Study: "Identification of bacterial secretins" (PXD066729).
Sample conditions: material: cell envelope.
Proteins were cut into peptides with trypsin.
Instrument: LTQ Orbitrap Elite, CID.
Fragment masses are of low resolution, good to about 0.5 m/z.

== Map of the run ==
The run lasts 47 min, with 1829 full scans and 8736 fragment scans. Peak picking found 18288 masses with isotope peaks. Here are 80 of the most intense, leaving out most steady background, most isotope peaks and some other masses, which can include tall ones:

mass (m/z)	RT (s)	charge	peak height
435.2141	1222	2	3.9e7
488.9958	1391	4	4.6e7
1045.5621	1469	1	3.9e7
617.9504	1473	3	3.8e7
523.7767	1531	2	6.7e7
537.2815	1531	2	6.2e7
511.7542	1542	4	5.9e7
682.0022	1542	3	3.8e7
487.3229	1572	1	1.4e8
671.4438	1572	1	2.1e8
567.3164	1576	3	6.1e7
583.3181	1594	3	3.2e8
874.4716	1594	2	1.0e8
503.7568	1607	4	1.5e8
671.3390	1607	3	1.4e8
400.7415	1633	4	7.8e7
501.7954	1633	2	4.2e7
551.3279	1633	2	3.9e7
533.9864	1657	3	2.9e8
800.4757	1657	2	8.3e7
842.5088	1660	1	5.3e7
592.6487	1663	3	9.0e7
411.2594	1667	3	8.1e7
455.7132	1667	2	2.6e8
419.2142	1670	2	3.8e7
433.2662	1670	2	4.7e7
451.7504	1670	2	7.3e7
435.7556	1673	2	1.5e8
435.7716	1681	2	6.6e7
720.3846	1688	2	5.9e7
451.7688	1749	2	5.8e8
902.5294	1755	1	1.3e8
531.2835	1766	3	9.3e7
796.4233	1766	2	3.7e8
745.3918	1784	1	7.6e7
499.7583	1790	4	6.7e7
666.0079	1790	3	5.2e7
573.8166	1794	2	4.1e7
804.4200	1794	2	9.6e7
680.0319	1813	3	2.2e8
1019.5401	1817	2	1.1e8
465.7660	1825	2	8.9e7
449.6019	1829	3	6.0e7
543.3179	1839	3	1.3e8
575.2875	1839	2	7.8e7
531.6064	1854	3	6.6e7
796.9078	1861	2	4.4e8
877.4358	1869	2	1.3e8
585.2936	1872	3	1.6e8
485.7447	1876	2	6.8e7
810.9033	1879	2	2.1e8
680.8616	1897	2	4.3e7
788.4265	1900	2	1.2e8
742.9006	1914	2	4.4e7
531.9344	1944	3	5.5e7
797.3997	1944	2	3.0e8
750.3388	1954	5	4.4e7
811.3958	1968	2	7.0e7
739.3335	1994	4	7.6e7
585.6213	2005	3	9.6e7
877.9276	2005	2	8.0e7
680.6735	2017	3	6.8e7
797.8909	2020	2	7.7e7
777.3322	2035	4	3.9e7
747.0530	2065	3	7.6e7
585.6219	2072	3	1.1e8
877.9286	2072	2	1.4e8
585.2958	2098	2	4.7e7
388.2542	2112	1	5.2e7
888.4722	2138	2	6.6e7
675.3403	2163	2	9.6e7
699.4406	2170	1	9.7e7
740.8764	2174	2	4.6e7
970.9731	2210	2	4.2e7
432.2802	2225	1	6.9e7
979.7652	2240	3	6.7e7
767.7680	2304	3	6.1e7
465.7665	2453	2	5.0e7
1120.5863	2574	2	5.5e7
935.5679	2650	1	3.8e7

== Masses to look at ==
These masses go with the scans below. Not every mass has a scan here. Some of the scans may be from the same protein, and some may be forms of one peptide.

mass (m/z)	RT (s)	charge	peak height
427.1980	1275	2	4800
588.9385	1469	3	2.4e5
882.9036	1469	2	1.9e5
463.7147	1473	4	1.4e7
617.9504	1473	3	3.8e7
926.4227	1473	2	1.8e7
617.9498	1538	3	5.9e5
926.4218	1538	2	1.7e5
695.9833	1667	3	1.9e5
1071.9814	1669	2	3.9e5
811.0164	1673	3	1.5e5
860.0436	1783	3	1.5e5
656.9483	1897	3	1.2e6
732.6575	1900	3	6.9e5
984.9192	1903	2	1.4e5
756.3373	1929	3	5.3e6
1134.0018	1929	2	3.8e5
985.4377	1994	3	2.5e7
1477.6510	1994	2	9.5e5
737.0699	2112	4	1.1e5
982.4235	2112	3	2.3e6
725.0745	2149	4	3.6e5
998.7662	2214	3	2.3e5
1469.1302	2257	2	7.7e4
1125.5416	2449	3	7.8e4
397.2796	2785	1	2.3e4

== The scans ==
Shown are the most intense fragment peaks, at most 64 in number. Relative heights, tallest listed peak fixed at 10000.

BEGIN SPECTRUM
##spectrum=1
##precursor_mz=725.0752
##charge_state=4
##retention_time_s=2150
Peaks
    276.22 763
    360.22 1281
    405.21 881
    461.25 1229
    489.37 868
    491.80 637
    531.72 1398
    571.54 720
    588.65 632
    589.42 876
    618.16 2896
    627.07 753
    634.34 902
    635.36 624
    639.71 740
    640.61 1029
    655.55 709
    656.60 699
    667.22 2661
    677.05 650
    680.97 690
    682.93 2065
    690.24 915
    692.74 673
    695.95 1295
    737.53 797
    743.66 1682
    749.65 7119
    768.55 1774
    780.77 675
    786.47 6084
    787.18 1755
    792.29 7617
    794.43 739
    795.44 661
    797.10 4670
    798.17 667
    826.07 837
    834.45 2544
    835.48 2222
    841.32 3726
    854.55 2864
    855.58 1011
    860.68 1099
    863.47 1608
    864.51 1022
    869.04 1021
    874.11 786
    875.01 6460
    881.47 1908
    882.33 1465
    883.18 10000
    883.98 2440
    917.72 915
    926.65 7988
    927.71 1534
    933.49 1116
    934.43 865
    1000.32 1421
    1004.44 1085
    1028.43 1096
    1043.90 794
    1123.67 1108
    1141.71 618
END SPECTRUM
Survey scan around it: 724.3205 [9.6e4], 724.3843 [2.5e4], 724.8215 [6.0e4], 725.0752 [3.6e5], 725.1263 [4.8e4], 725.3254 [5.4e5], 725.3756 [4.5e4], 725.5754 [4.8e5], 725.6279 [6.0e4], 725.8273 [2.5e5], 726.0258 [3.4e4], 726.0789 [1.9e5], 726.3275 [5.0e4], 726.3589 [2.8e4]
Identified fragments: y3 at 405.21, y7 at 834.45, y8 at 933.49, y9 at 1004.44, y10 at 1141.71, y10++ at 571.54, y11++ at 639.71, y14++ at 768.55, y15++ at 797.10, y15+++ at 531.72, y16++ at 854.55, y17++ at 883.18, y18++ at 926.65, y18+++ at 618.16, y19++ at 1000.32, y19+++ at 667.22, y22++ at 1123.67, y22+++ at 749.65, y23+++ at 792.29, y24+++ at 841.32, b3-NH3 at 360.22, b5-H2O at 634.34, b7-H2O at 794.43, b9-H2O at 1028.43, y25+++ or b25+++ at 875.01
What it could be:
1. QFTFQCGSFSGDGSGLHHAVGAWDETR, 99%
From: Lipoprotein (MXAN_2710, Q1D8U6, Myxococcus xanthus)

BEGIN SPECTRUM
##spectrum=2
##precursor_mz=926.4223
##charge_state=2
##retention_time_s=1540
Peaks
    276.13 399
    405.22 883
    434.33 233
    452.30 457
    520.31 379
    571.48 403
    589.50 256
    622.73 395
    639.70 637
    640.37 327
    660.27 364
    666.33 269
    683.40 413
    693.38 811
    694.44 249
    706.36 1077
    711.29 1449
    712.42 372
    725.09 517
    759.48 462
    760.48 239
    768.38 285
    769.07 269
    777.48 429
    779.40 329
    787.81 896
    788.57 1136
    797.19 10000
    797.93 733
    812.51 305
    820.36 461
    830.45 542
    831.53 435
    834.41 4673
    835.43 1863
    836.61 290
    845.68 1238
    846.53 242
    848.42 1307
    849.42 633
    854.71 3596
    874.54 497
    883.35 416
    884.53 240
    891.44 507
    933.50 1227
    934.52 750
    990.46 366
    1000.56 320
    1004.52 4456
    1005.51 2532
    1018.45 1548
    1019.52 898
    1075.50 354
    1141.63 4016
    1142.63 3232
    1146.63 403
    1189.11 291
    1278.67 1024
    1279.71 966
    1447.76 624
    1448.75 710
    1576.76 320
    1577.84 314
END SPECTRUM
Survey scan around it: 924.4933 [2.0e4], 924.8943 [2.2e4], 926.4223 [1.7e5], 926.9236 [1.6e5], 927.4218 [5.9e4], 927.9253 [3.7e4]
Relative to scan 1, the neutral mass is about 1045.44 Da lighter. Recurring here: that scan's y7, y8, y9, y10, y10++, y14++, y15++ and y16++.
Identified fragments: y2 at 276.13, y3 at 405.22, y4 at 520.31, y5 at 706.36, y6 at 777.48, y7 at 834.41, y8 at 933.50, y9 at 1004.52, y10 at 1141.63, y10++ at 571.48, y11 at 1278.67, y13 at 1448.75, y13++ at 725.09, y14++ at 768.38, y15++ at 797.19, y16++ at 854.71, b8 at 711.29, b9 at 848.42, b11 at 1018.45, b12 at 1075.50, b13 at 1146.63, b15 at 1447.76, b16 at 1576.76, y16-H2O++ at 845.68, b8-H2O at 693.38, b9-H2O at 830.45, b11-H2O at 1000.56, a8 at 683.40, a9 at 820.36, a10 at 891.44, b8-H2O isotope at 694.44, b8 isotope at 712.42, y7 isotope at 835.43, b9 isotope at 849.42, y8 isotope at 934.52, y9 isotope at 1005.51, b11 isotope at 1019.52, y10 isotope at 1142.63, y11 isotope at 1279.71, b16 isotope at 1577.84
What it could be:
1. SGDGSGLHHAVGAWDETR, 99%
From: Lipoprotein (MXAN_2710, Q1D8U6, Myxococcus xanthus)

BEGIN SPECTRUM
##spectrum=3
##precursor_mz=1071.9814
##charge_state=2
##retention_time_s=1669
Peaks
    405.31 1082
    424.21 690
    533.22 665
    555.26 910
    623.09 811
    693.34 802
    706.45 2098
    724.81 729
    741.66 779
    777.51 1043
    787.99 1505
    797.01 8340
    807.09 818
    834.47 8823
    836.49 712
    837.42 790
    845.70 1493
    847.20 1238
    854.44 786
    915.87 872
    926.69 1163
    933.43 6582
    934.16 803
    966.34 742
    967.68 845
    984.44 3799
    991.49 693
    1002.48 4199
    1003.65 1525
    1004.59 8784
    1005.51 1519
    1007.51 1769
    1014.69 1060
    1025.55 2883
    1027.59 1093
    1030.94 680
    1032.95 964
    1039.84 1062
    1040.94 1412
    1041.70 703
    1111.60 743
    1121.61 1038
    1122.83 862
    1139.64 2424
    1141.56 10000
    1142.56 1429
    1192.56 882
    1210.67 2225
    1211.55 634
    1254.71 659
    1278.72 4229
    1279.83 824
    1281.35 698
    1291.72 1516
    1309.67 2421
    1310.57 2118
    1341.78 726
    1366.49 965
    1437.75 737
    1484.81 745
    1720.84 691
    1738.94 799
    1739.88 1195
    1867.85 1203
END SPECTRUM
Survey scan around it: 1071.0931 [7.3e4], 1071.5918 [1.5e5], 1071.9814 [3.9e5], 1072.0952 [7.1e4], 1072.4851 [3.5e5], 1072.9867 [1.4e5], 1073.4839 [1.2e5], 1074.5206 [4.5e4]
Relative to scan 2, the neutral mass is about 291.12 Da heavier. The peaks in common include scan 2's y7, y8, y9, y10, y11, y13++, y15++ and y16++. Shifted by that mass: scan 2's b8 to 1002.48 (b11 here), b9 to 1139.64 (b12 here), b11 to 1309.67 (b14 here), b13 to 1437.75 (b16 here), b15 to 1738.94 (b18 here).
Identified fragments: y3 at 405.31, y5 at 706.45, y6 at 777.51, y7 at 834.47, y8 at 933.43, y9 at 1004.59, y10 at 1141.56, y11 at 1278.72, y13++ at 724.81, y15++ at 797.01, y16++ at 854.44, y18++ at 926.69, b11 at 1002.48, b12 at 1139.64, b13 at 1210.67, b14 at 1309.67, b16 at 1437.75, b18 at 1738.94, b19 at 1867.85, y15-H2O++ at 787.99, y16-H2O++ at 845.70, b6-H2O at 533.22, b11-H2O at 984.44, b12-H2O at 1121.61, b13-H2O at 1192.56, b14-H2O at 1291.72, b18-H2O at 1720.84, a10 at 837.42, a12 at 1111.60, b11 isotope at 1003.65, y9 isotope at 1005.51, y10 isotope at 1142.56, b13 isotope at 1211.55, y11 isotope at 1279.83, b14 isotope at 1310.57
What it could be:
1. GSFSGDGSGLHHAVGAWDETR, 99%
From: Lipoprotein (MXAN_2710, Q1D8U6, Myxococcus xanthus)

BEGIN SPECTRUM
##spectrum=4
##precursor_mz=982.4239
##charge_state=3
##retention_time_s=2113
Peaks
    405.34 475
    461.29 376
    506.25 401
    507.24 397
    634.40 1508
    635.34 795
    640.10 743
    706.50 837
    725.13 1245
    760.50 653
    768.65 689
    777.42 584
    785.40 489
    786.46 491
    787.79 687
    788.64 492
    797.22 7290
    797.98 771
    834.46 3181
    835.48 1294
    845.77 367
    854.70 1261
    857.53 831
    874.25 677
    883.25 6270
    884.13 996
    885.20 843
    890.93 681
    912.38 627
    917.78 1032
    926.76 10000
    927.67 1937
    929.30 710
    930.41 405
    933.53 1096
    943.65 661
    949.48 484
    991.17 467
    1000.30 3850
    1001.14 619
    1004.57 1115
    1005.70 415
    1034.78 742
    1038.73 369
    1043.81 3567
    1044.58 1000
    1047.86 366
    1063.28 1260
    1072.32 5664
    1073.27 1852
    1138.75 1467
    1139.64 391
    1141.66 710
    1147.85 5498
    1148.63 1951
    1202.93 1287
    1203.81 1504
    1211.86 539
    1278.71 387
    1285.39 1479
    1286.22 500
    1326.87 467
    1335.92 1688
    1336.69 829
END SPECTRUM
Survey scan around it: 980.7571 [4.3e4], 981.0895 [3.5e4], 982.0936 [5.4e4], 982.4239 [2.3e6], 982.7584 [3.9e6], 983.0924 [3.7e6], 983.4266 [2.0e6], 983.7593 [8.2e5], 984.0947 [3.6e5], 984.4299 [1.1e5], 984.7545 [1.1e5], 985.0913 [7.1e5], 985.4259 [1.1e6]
Compared with scan 1, the neutral mass is about 47.98 Da heavier. The peaks in common include scan 1's y10, y11++, y14++, y15++, y16++, y17++, y18++ and y19++. Moved by the same mass, divided by the ion's charge: scan 1's y22++ to 1147.85, y24+++ to 857.53.
Identified fragments: y3 at 405.34, y5 at 706.50, y6 at 777.42, y7 at 834.46, y8 at 933.53, y9 at 1004.57, y10 at 1141.66, y11 at 1278.71, y11++ at 640.10, y13++ at 725.13, y14++ at 768.65, y15++ at 797.22, y16++ at 854.70, y17++ at 883.25, y18++ at 926.76, y19++ at 1000.30, y20++ at 1043.81, y21++ at 1072.32, y22++ at 1147.85, y23++ at 1211.86, y24++ at 1285.39, y24+++ at 857.53, y21-H2O++ at 1063.28, y22-H2O++ at 1138.75, b4-H2O at 506.25, b5-H2O at 634.40, b6-H2O at 785.40, y25++ or b25++ at 1335.92, y7 isotope at 835.48, y9 isotope at 1005.70
What it could be:
1. QFTFQC[Trioxidation]GSFSGDGSGLHHAVGAWDETR, 90%
From: Lipoprotein (MXAN_2710, Q1D8U6, Myxococcus xanthus)

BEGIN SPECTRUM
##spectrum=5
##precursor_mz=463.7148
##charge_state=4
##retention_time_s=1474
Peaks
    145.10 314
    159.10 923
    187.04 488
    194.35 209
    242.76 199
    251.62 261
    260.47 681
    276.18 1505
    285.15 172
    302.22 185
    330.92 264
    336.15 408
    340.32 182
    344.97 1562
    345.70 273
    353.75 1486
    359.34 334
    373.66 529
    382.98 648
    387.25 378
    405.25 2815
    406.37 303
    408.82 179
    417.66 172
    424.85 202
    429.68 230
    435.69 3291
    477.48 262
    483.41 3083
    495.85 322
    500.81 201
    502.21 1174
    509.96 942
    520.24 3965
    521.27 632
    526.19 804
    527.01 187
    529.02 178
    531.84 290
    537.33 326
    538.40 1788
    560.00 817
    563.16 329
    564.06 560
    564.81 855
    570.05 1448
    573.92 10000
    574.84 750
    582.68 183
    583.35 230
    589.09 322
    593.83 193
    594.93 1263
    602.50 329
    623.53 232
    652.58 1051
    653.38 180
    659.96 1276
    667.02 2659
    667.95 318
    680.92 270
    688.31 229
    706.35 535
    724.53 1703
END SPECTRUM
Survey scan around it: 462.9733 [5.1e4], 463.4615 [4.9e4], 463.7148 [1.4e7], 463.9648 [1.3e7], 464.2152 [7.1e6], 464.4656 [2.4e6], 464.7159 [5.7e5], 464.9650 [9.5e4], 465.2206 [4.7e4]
The same neutral mass as scan 2, in a different charge state. Shared peaks include scan 2's y2, y3, y4 and y5.
Identified fragments: y2 at 276.18, y3 at 405.25, y4 at 520.24, y5 at 706.35, y5++ at 353.75, y16+++ at 570.05, b2 at 145.10, b9++ at 424.85, b11++ at 509.96, b12++ at 538.40, b13++ at 573.92, b14++ at 667.02, b15++ at 724.53, b15+++ at 483.41, b17+++ at 560.00, y3-H2O at 387.25, y4-H2O at 502.21, y5-H2O at 688.31, b13-H2O++ at 564.81, immonium W at 159.10, y3 isotope at 406.37, y4 isotope at 521.27
What it could be:
1. SGDGSGLHHAVGAWDETR, 99%
From: Lipoprotein (MXAN_2710, Q1D8U6, Myxococcus xanthus)

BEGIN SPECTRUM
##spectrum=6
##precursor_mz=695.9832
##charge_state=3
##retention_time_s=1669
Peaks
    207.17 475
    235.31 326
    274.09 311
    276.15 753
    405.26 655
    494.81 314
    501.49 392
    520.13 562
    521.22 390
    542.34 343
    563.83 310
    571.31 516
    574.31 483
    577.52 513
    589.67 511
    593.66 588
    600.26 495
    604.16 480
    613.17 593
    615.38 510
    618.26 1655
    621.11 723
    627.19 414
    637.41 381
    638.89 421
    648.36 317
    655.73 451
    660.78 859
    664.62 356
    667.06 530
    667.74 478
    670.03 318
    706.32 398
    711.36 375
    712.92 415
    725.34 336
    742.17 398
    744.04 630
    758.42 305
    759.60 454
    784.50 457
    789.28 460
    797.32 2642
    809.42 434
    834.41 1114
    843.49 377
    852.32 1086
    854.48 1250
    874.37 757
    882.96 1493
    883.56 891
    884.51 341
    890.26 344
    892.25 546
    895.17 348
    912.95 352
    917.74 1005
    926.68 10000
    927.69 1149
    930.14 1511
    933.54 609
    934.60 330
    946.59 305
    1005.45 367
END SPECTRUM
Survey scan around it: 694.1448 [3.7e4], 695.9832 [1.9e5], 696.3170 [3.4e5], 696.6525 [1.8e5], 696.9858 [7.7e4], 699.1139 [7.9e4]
Compared with scan 3, this peptide measures about 57.02 Da lighter. The peaks in common include scan 3's y3, y5, y7, y8, y15++, y16++ and y18++.
Identified fragments: y3 at 405.26, y4 at 520.13, y5 at 706.32, y7 at 834.41, y8 at 933.54, y10++ at 571.31, y15++ at 797.32, y16++ at 854.48, y17++ at 882.96, y18++ at 926.68, y18-H2O++ at 917.74, a2 at 207.17, y18+++ or b13-H2O++ at 618.26, y8 isotope at 934.60
What it could be:
1. SFSGDGSGLHHAVGAWDETR, 99%
From: Lipoprotein (MXAN_2710, Q1D8U6, Myxococcus xanthus)

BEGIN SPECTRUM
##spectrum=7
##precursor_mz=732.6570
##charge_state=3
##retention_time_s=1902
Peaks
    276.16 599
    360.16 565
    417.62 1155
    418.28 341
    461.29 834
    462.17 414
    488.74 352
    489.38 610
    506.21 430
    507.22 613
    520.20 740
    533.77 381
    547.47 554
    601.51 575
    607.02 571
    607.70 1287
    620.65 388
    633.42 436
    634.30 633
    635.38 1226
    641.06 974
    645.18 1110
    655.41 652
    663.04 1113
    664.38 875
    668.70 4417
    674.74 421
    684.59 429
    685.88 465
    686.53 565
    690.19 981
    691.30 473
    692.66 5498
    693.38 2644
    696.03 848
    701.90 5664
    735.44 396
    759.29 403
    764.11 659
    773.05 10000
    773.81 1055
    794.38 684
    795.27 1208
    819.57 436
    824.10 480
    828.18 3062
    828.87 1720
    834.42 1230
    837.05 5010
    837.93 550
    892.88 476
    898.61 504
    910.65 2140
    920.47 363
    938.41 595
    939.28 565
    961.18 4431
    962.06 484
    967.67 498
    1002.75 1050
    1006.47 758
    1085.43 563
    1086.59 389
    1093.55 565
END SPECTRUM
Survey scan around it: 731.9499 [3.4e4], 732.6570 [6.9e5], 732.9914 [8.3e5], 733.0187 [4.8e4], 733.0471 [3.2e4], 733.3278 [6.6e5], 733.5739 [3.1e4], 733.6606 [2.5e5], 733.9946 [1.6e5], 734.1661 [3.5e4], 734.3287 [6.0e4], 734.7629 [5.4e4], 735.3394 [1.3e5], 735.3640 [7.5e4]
Relative to scan 1, the neutral mass is about 701.32 Da lighter. Shifted by that mass, divided by the ion's charge: that scan's y14++ to 417.62 (y9++ here), y22++ to 773.05 (y16++ here), y24+++ to 607.70 (y18+++ here).
Identified fragments: y5 at 520.20, y6 at 633.42, y9 at 834.42, y9++ at 417.62, y11 at 1006.47, y12 at 1093.55, y12++ at 547.47, y14++ at 664.38, y15++ at 692.66, y16++ at 773.05, y17++ at 837.05, y18++ at 910.65, y18+++ at 607.70, y19++ at 961.18, y19+++ at 641.06, b2 at 276.16, b3-NH3 at 360.16, b4-H2O at 506.21, b4-NH3 at 507.22, b5-H2O at 634.30, b6-H2O at 794.38, b6-NH3 at 795.27, b8-H2O at 938.41, b9-H2O at 1085.43, y7 or y20+++ at 690.19, b9-H2O isotope at 1086.59
What it could be:
1. QFTFQC[Carbamidomethyl]GSFSGDGSGLHHAVG, 99%
From: Lipoprotein (MXAN_2710, Q1D8U6, Myxococcus xanthus)

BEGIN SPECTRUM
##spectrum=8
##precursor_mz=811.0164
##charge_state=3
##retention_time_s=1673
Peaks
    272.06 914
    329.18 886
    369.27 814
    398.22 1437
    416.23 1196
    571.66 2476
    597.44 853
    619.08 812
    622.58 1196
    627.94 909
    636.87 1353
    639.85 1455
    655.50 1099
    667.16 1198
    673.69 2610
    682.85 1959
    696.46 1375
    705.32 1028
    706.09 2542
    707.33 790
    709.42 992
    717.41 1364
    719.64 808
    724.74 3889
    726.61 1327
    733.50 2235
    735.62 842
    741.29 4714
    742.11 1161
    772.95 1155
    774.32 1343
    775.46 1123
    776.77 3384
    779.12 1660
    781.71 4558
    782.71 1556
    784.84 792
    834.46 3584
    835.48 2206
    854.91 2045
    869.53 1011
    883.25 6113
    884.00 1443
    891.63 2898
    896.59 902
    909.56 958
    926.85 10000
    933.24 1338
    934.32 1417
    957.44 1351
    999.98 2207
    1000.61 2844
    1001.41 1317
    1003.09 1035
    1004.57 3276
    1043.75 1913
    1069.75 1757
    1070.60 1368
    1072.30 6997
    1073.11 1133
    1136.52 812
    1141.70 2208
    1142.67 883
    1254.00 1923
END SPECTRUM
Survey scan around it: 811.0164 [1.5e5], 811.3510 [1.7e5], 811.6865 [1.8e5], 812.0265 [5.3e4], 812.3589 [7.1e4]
Against scan 3, this peptide measures about 288.08 Da heavier. The peaks in common include that scan's y7, y9, y10, y13++ and y18++.
Identified fragments: y7 at 834.46, y9 at 1004.57, y10 at 1141.70, y11++ at 639.85, y13++ at 724.74, y17++ at 883.25, y18++ at 926.85, y19++ at 999.98, y20++ at 1043.75, y21++ at 1072.30, b9 at 896.59, b21+++ at 719.64, b2-NH3 at 272.06, b3-NH3 at 329.18, b4-NH3 at 416.23, b13-H2O++ at 636.87, b21-H2O++ at 1069.75, b6 or y19+++ at 667.16, y12++ or y20+++ at 696.46, y7 isotope at 835.48, y10 isotope at 1142.67
What it could be:
1. QC[Carbamidomethyl]GSFSGDGSGLHHAVGAWDETR, 90%
From: Lipoprotein (MXAN_2710, Q1D8U6, Myxococcus xanthus)

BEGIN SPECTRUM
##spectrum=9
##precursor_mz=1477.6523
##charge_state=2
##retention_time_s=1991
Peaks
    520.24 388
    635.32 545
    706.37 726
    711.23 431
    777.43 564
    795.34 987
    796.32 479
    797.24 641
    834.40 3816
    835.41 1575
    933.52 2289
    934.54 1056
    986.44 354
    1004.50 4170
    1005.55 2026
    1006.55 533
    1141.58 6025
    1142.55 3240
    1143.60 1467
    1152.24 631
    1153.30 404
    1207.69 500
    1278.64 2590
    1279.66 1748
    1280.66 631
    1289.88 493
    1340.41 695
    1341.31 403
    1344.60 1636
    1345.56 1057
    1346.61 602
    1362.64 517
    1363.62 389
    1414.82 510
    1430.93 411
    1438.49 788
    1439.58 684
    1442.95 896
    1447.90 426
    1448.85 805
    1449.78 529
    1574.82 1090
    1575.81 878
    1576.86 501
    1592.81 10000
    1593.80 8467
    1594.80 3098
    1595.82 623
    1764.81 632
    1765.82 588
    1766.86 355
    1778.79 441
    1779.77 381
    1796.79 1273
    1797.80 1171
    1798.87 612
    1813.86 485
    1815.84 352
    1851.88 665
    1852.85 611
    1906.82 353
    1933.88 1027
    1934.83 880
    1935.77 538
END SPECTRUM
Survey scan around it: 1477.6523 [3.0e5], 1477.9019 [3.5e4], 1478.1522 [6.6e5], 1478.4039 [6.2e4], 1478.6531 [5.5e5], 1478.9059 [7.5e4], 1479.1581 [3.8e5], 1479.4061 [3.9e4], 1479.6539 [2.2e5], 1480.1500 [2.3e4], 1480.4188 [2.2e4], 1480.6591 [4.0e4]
Compared with scan 1, the neutral mass is about 57.02 Da heavier. Recurring here: that scan's y7, y8, y9 and y10. Shifted by that mass, divided by the ion's charge: scan 1's y22++ to 1152.24.
Identified fragments: y4 at 520.24, y5 at 706.37, y6 at 777.43, y7 at 834.40, y8 at 933.52, y9 at 1004.50, y10 at 1141.58, y11 at 1278.64, y13 at 1448.85, y15 at 1592.81, y17 at 1764.81, y18 at 1851.88, y22++ at 1152.24, b12 at 1362.64, b17 at 1813.86, y9-H2O at 986.44, y15-H2O at 1574.82, b5-NH3 at 635.32, b6-NH3 at 795.34, b12-H2O at 1344.60, b17-NH3 at 1796.79, b18-NH3 at 1933.88, b6-NH3 isotope at 796.32, y7 isotope at 835.41, y8 isotope at 934.54, y9 isotope at 1005.55, y10 isotope at 1142.55, y11 isotope at 1279.66, b12 isotope at 1363.62, y13 isotope at 1449.78, y15 isotope at 1593.80, y17 isotope at 1765.82, b17-NH3 isotope at 1797.80, y18 isotope at 1852.85, b18-NH3 isotope at 1934.83
What it could be:
1. QFTFQC[Carbamidomethyl]GSFSGDGSGLHHAVGAWDETR, 99%
From: Lipoprotein (MXAN_2710, Q1D8U6, Myxococcus xanthus)

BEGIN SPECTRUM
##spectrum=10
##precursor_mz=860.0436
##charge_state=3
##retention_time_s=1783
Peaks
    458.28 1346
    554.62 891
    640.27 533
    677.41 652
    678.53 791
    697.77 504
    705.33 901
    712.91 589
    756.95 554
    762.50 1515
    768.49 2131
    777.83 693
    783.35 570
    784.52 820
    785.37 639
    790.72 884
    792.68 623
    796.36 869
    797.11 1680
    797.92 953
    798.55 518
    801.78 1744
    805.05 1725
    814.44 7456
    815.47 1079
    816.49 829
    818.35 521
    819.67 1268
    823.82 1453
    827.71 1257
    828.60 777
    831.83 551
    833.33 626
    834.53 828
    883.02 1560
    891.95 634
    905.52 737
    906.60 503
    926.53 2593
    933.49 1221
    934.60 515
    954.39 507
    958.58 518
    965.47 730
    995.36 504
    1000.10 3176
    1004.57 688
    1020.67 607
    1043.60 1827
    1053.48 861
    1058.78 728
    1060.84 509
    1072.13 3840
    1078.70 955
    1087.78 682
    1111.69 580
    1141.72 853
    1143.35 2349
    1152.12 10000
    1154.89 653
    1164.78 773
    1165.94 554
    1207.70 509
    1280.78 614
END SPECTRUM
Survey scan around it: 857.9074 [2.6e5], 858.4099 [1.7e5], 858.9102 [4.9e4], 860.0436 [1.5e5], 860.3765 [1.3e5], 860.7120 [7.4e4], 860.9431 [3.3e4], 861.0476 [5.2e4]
Relative to scan 8, this peptide measures about 147.08 Da heavier. Shared peaks include scan 8's y7, y9, y10, y17++, y18++, y19++ and y21++.
Identified fragments: y7 at 834.53, y8 at 933.49, y9 at 1004.57, y10 at 1141.72, y15++ at 797.11, y17++ at 883.02, y18++ at 926.53, y19++ at 1000.10, y21++ at 1072.13, b7 at 814.44, b16++ at 823.82, b21++ at 1087.78, b21-H2O++ at 1078.70, y20++ or b10 at 1043.60, b22-H2O++ or y22-H2O++ at 1143.35, y22++ or b22++ at 1152.12, b7 isotope at 815.47, y8 isotope at 934.60
What it could be:
1. FQC[Carbamidomethyl]GSFSGDGSGLHHAVGAWDETR, 99%
From: Lipoprotein (MXAN_2710, Q1D8U6, Myxococcus xanthus)

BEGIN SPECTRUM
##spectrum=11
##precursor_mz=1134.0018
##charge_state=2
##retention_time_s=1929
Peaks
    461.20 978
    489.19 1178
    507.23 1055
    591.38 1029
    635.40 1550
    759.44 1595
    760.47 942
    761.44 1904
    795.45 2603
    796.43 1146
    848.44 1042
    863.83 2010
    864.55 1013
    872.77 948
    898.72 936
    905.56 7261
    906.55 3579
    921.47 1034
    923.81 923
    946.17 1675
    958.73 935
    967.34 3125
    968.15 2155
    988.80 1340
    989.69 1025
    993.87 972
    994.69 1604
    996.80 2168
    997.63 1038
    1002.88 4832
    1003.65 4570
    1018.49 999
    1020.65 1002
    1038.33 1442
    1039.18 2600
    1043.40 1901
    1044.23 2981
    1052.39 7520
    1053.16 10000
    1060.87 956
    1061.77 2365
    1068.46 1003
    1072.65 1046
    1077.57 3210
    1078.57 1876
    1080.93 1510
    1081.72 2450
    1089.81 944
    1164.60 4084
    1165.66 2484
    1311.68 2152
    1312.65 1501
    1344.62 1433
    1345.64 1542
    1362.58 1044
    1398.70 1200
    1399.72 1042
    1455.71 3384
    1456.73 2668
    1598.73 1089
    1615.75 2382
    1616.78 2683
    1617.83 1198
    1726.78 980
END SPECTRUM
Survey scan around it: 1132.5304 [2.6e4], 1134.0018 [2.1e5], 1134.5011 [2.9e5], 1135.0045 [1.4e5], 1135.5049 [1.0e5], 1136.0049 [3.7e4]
Compared with scan 7, the neutral mass is about 71.04 Da heavier. Moved by the same mass, divided by the ion's charge: that scan's y5 to 591.38 (y6 here), y9 to 905.56 (y10 here), y11 to 1077.57 (y12 here), y12 to 1164.60 (y13 here), y18++ to 946.17 (y19++ here).
Identified fragments: y6 at 591.38, y8 at 761.44, y9 at 848.44, y10 at 905.56, y11 at 1020.65, y12 at 1077.57, y13 at 1164.60, y14 at 1311.68, y15 at 1398.70, y16 at 1455.71, y17 at 1615.75, y19++ at 946.17, b12 at 1362.58, y18-NH3 at 1726.78, b4-NH3 at 507.23, b5-NH3 at 635.40, b6-NH3 at 795.45, b12-H2O at 1344.62, b12-NH3 at 1345.64, b6-NH3 isotope at 796.43, y10 isotope at 906.55, y12 isotope at 1078.57, y13 isotope at 1165.66, y14 isotope at 1312.65, y15 isotope at 1399.72, y16 isotope at 1456.73, y17 isotope at 1616.78
What it could be:
1. QFTFQC[Carbamidomethyl]GSFSGDGSGLHHAVGA, 99%
From: Lipoprotein (MXAN_2710, Q1D8U6, Myxococcus xanthus)

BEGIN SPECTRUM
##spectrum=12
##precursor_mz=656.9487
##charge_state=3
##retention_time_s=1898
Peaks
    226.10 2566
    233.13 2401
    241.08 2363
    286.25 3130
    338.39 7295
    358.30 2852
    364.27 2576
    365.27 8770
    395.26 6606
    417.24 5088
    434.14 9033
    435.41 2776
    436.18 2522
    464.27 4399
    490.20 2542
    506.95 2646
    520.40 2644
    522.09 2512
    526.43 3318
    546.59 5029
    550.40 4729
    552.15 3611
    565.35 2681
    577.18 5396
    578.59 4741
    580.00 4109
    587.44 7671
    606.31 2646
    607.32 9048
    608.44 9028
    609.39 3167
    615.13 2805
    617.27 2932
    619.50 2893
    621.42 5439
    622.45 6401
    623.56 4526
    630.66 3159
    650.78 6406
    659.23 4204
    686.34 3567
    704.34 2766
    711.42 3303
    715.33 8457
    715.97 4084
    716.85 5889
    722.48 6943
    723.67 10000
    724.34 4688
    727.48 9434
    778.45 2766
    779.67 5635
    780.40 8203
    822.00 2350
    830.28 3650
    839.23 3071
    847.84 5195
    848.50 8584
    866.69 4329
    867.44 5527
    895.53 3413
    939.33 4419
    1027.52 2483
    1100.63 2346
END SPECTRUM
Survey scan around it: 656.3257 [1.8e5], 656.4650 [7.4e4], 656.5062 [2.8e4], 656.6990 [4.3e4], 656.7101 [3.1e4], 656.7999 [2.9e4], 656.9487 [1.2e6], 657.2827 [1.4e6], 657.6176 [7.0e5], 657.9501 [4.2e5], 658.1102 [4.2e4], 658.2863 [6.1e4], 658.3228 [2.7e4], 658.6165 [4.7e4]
Against scan 7, the neutral mass is about 227.12 Da lighter. Shifted by that mass, divided by the ion's charge: that scan's y9 to 607.32 (y6 here), y11 to 779.67 (y8 here), y12 to 866.69 (y9 here), y12++ to 434.14 (y9++ here), y16++ to 659.23 (y13++ here).
Identified fragments: y5 at 550.40, y6 at 607.32, y7 at 722.48, y8 at 779.67, y9 at 866.69, y9++ at 434.14, y11 at 1100.63, y13++ at 659.23, y14++ at 723.67, y16++ at 847.84, b7++ at 435.41, b16++ at 839.23, y7-H2O at 704.34
What it could be:
1. QFTFQC[Carbamidomethyl]GSFSGDGSGLHH, 99%
From: Lipoprotein (MXAN_2710, Q1D8U6, Myxococcus xanthus)

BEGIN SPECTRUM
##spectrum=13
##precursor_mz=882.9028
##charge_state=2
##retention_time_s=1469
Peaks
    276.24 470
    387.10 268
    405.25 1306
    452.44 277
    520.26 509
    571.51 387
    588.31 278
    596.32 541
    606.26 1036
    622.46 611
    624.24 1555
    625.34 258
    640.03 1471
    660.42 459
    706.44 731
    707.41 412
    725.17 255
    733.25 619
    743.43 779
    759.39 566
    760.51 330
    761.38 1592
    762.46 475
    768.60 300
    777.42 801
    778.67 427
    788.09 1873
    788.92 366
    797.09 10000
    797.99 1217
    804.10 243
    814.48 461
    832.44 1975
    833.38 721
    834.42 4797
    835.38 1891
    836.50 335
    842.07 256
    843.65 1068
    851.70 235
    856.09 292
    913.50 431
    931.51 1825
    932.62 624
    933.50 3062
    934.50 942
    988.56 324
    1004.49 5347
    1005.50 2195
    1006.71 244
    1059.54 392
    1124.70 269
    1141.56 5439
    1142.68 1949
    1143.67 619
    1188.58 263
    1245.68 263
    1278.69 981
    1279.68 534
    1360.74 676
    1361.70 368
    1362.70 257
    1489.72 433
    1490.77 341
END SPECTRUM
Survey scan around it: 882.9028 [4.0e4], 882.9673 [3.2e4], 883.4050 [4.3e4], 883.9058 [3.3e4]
Relative to scan 2, the neutral mass is about 87.04 Da lighter. Recurring here: that scan's y7, y8, y9, y10, y10++, y11, y14++ and y15++. Shifted by that mass: scan 2's b8 to 624.24 (b7 here), b9 to 761.38 (b8 here), b11 to 931.51 (b10 here), b12 to 988.56 (b11 here), b13 to 1059.54 (b12 here).
Identified fragments: y2 at 276.24, y3 at 405.25, y4 at 520.26, y5 at 706.44, y6 at 777.42, y7 at 834.42, y8 at 933.50, y9 at 1004.49, y10 at 1141.56, y10++ at 571.51, y11 at 1278.69, y11++ at 640.03, y14++ at 768.60, y15++ at 797.09, b7 at 624.24, b8 at 761.38, b9 at 832.44, b10 at 931.51, b11 at 988.56, b12 at 1059.54, b13 at 1245.68, b14 at 1360.74, b15 at 1489.72, y15-H2O++ at 788.09, b7-H2O at 606.26, b8-H2O at 743.43, b9-H2O at 814.48, b10-H2O at 913.50, a7 at 596.32, b7 isotope at 625.34, y5 isotope at 707.41, b8 isotope at 762.46, b9 isotope at 833.38, y7 isotope at 835.38, b10 isotope at 932.62, y8 isotope at 934.50, y9 isotope at 1005.50, y10 isotope at 1142.68, y11 isotope at 1279.68, b14 isotope at 1361.70, b15 isotope at 1490.77
What it could be:
1. GDGSGLHHAVGAWDETR, 99%
From: Lipoprotein (MXAN_2710, Q1D8U6, Myxococcus xanthus)

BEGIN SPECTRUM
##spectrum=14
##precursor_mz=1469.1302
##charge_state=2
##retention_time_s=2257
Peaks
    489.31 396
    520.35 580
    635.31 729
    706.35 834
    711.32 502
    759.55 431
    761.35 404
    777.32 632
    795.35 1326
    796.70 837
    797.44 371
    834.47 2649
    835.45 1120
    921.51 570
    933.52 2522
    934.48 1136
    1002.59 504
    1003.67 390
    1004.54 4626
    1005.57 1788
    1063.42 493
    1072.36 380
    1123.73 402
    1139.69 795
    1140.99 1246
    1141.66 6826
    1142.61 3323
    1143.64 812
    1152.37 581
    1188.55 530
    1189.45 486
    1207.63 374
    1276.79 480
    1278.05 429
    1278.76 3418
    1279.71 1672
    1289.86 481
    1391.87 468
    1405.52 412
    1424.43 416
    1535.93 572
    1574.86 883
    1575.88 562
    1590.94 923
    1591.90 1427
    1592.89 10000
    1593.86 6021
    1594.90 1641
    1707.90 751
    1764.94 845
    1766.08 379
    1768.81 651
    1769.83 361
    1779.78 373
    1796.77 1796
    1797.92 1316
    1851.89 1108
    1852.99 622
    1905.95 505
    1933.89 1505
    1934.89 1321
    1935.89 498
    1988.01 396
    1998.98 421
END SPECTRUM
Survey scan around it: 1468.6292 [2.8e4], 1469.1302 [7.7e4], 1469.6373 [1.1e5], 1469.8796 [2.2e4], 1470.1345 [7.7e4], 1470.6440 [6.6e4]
Relative to scan 9, this peptide measures about 17.04 Da lighter. The peaks in common include scan 9's y7, y8, y9, y10, y11, y15, y17 and y18. Moved by the same mass: scan 9's b17 to 1796.77.
Identified fragments: y4 at 520.35, y5 at 706.35, y7 at 834.47, y8 at 933.52, y9 at 1004.54, y10 at 1141.66, y11 at 1278.76, y12 at 1391.87, y14 at 1535.93, y15 at 1592.89, y16 at 1707.90, y17 at 1764.94, y18 at 1851.89, y19 at 1998.98, y24++ at 1289.86, b5 at 635.31, b6 at 795.35, b17 at 1796.77, b18 at 1933.89, y10-H2O at 1123.73, y15-H2O at 1574.86, b4-H2O at 489.31, b8-H2O at 921.51, b17-NH3 at 1779.78, b19-NH3 at 1988.01, a17 at 1768.81, a18 at 1905.95, y8 isotope at 934.48, y9 isotope at 1005.57, y10 isotope at 1142.61, y11 isotope at 1279.71, y15 isotope at 1593.86, y17 isotope at 1766.08, b17 isotope at 1797.92, y18 isotope at 1852.99, b18 isotope at 1934.89
What it could be:
1. [Gln->pyro-Glu]-QFTFQC[Carbamidomethyl]GSFSGDGSGLHHAVGAWDETR, 99%
From: Lipoprotein (MXAN_2710, Q1D8U6, Myxococcus xanthus)

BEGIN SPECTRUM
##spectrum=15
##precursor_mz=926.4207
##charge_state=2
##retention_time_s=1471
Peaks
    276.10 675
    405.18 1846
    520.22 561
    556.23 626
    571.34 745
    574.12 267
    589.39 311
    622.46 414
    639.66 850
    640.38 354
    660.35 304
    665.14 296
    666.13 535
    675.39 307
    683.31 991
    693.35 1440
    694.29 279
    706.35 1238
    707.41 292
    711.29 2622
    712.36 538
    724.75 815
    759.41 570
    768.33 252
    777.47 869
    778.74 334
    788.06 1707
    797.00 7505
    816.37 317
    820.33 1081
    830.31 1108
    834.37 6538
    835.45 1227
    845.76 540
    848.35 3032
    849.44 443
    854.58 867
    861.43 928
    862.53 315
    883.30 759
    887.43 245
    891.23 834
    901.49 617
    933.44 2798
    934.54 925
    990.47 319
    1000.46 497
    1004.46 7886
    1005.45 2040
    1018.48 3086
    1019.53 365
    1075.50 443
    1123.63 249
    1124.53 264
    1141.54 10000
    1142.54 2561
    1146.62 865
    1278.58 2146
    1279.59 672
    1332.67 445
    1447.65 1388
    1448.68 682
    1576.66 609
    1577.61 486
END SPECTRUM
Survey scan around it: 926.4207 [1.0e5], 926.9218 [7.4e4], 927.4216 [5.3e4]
Same precursor as scan 2. Shared peaks include scan 2's y8, y9, y10, y10++, y11, y14++, y15++ and y16++.
Identified fragments: y2 at 276.10, y3 at 405.18, y4 at 520.22, y5 at 706.35, y6 at 777.47, y7 at 834.37, y8 at 933.44, y9 at 1004.46, y10 at 1141.54, y10++ at 571.34, y11 at 1278.58, y11++ at 639.66, y14++ at 768.33, y15++ at 797.00, y16++ at 854.58, b7 at 574.12, b8 at 711.29, b9 at 848.35, b11 at 1018.48, b12 at 1075.50, b13 at 1146.62, b14 at 1332.67, b15 at 1447.65, b16 at 1576.66, y7-H2O at 816.37, y10-H2O at 1123.63, y10-NH3 at 1124.53, y15-H2O++ at 788.06, b7-H2O at 556.23, b8-H2O at 693.35, b9-H2O at 830.31, b10-H2O at 901.49, b11-H2O at 1000.46, a8 at 683.31, a9 at 820.33, a11 at 990.47, y13++ or b15++ at 724.75, y5 isotope at 707.41, b8 isotope at 712.36, y7 isotope at 835.45, b9 isotope at 849.44, y8 isotope at 934.54, y9 isotope at 1005.45, b11 isotope at 1019.53, y10 isotope at 1142.54, y11 isotope at 1279.59, b16 isotope at 1577.61
What it could be:
1. SGDGSGLHHAVGAWDETR, 99%
From: Lipoprotein (MXAN_2710, Q1D8U6, Myxococcus xanthus)

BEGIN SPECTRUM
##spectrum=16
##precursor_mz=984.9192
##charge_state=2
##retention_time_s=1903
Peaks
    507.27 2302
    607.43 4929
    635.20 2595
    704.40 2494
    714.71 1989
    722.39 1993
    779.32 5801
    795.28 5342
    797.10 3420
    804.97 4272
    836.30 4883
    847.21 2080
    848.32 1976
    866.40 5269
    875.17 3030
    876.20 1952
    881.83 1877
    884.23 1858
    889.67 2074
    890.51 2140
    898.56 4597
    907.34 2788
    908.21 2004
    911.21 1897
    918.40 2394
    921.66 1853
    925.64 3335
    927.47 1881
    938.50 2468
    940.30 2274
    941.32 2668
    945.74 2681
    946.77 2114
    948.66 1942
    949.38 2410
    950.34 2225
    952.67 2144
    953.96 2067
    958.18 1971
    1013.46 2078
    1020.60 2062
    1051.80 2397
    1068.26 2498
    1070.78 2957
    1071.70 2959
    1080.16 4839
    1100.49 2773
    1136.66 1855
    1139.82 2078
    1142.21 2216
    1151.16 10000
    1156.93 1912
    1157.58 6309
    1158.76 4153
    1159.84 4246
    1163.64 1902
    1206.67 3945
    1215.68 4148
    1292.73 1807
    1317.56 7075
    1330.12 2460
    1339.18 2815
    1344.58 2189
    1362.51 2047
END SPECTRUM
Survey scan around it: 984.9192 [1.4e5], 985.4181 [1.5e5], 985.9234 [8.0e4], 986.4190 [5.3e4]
Same neutral mass as scan 12, in a different charge state and at about the same time. Recurring here: scan 12's y6, y7, y8, y9 and y11.
Identified fragments: y6 at 607.43, y7 at 722.39, y8 at 779.32, y9 at 866.40, y10 at 1013.46, y11 at 1100.49, y12 at 1157.58, y13 at 1317.56, y15++ at 797.10, b12 at 1362.51, b4-NH3 at 507.27, b6-NH3 at 795.28, b8-H2O at 938.50, b12-H2O at 1344.58, y12 isotope at 1158.76
What it could be:
1. QFTFQC[Carbamidomethyl]GSFSGDGSGLHH, 99%
From: Lipoprotein (MXAN_2710, Q1D8U6, Myxococcus xanthus)

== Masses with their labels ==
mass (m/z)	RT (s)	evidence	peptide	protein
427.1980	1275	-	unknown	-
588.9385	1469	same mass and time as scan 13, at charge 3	GDGSGLHHAVGAWDETR	Lipoprotein (Q1D8U6)
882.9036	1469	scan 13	GDGSGLHHAVGAWDETR	Lipoprotein (Q1D8U6)
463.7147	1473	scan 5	SGDGSGLHHAVGAWDETR	Lipoprotein (Q1D8U6)
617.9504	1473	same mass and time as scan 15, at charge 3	SGDGSGLHHAVGAWDETR	Lipoprotein (Q1D8U6)
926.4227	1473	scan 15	SGDGSGLHHAVGAWDETR	Lipoprotein (Q1D8U6)
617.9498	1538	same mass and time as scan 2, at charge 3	SGDGSGLHHAVGAWDETR	Lipoprotein (Q1D8U6)
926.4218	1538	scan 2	SGDGSGLHHAVGAWDETR	Lipoprotein (Q1D8U6)
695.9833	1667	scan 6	SFSGDGSGLHHAVGAWDETR	Lipoprotein (Q1D8U6)
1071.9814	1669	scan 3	GSFSGDGSGLHHAVGAWDETR	Lipoprotein (Q1D8U6)
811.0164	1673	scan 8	QC[Carbamidomethyl]GSFSGDGSGLHHAVGAWDETR	Lipoprotein (Q1D8U6)
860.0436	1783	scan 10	FQC[Carbamidomethyl]GSFSGDGSGLHHAVGAWDETR	Lipoprotein (Q1D8U6)
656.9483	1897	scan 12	QFTFQC[Carbamidomethyl]GSFSGDGSGLHH	Lipoprotein (Q1D8U6)
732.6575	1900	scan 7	QFTFQC[Carbamidomethyl]GSFSGDGSGLHHAVG	Lipoprotein (Q1D8U6)
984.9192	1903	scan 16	QFTFQC[Carbamidomethyl]GSFSGDGSGLHH	Lipoprotein (Q1D8U6)
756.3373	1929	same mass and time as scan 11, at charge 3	QFTFQC[Carbamidomethyl]GSFSGDGSGLHHAVGA	Lipoprotein (Q1D8U6)
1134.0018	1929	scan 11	QFTFQC[Carbamidomethyl]GSFSGDGSGLHHAVGA	Lipoprotein (Q1D8U6)
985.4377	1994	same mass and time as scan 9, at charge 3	QFTFQC[Carbamidomethyl]GSFSGDGSGLHHAVGAWDETR	Lipoprotein (Q1D8U6)
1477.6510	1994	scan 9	QFTFQC[Carbamidomethyl]GSFSGDGSGLHHAVGAWDETR	Lipoprotein (Q1D8U6)
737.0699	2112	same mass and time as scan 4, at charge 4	QFTFQC[Trioxidation]GSFSGDGSGLHHAVGAWDETR	Lipoprotein (Q1D8U6)
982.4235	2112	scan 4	QFTFQC[Trioxidation]GSFSGDGSGLHHAVGAWDETR	Lipoprotein (Q1D8U6)
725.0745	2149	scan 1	QFTFQCGSFSGDGSGLHHAVGAWDETR	Lipoprotein (Q1D8U6)
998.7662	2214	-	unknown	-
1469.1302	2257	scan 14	[Gln->pyro-Glu]-QFTFQC[Carbamidomethyl]GSFSGDGSGLHHAVGAWDETR	Lipoprotein (Q1D8U6)
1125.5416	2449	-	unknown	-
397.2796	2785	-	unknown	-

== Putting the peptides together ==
- Scans 1, 2, 3, 4, 5, 6, 7, 8, 9, 10, 11, 12, 13, 14, 15 and 16: 10 peptides of Lipoprotein (MXAN_2710, Q1D8U6, Myxococcus xanthus). These scans cover residues 153-179 of its 531 residues.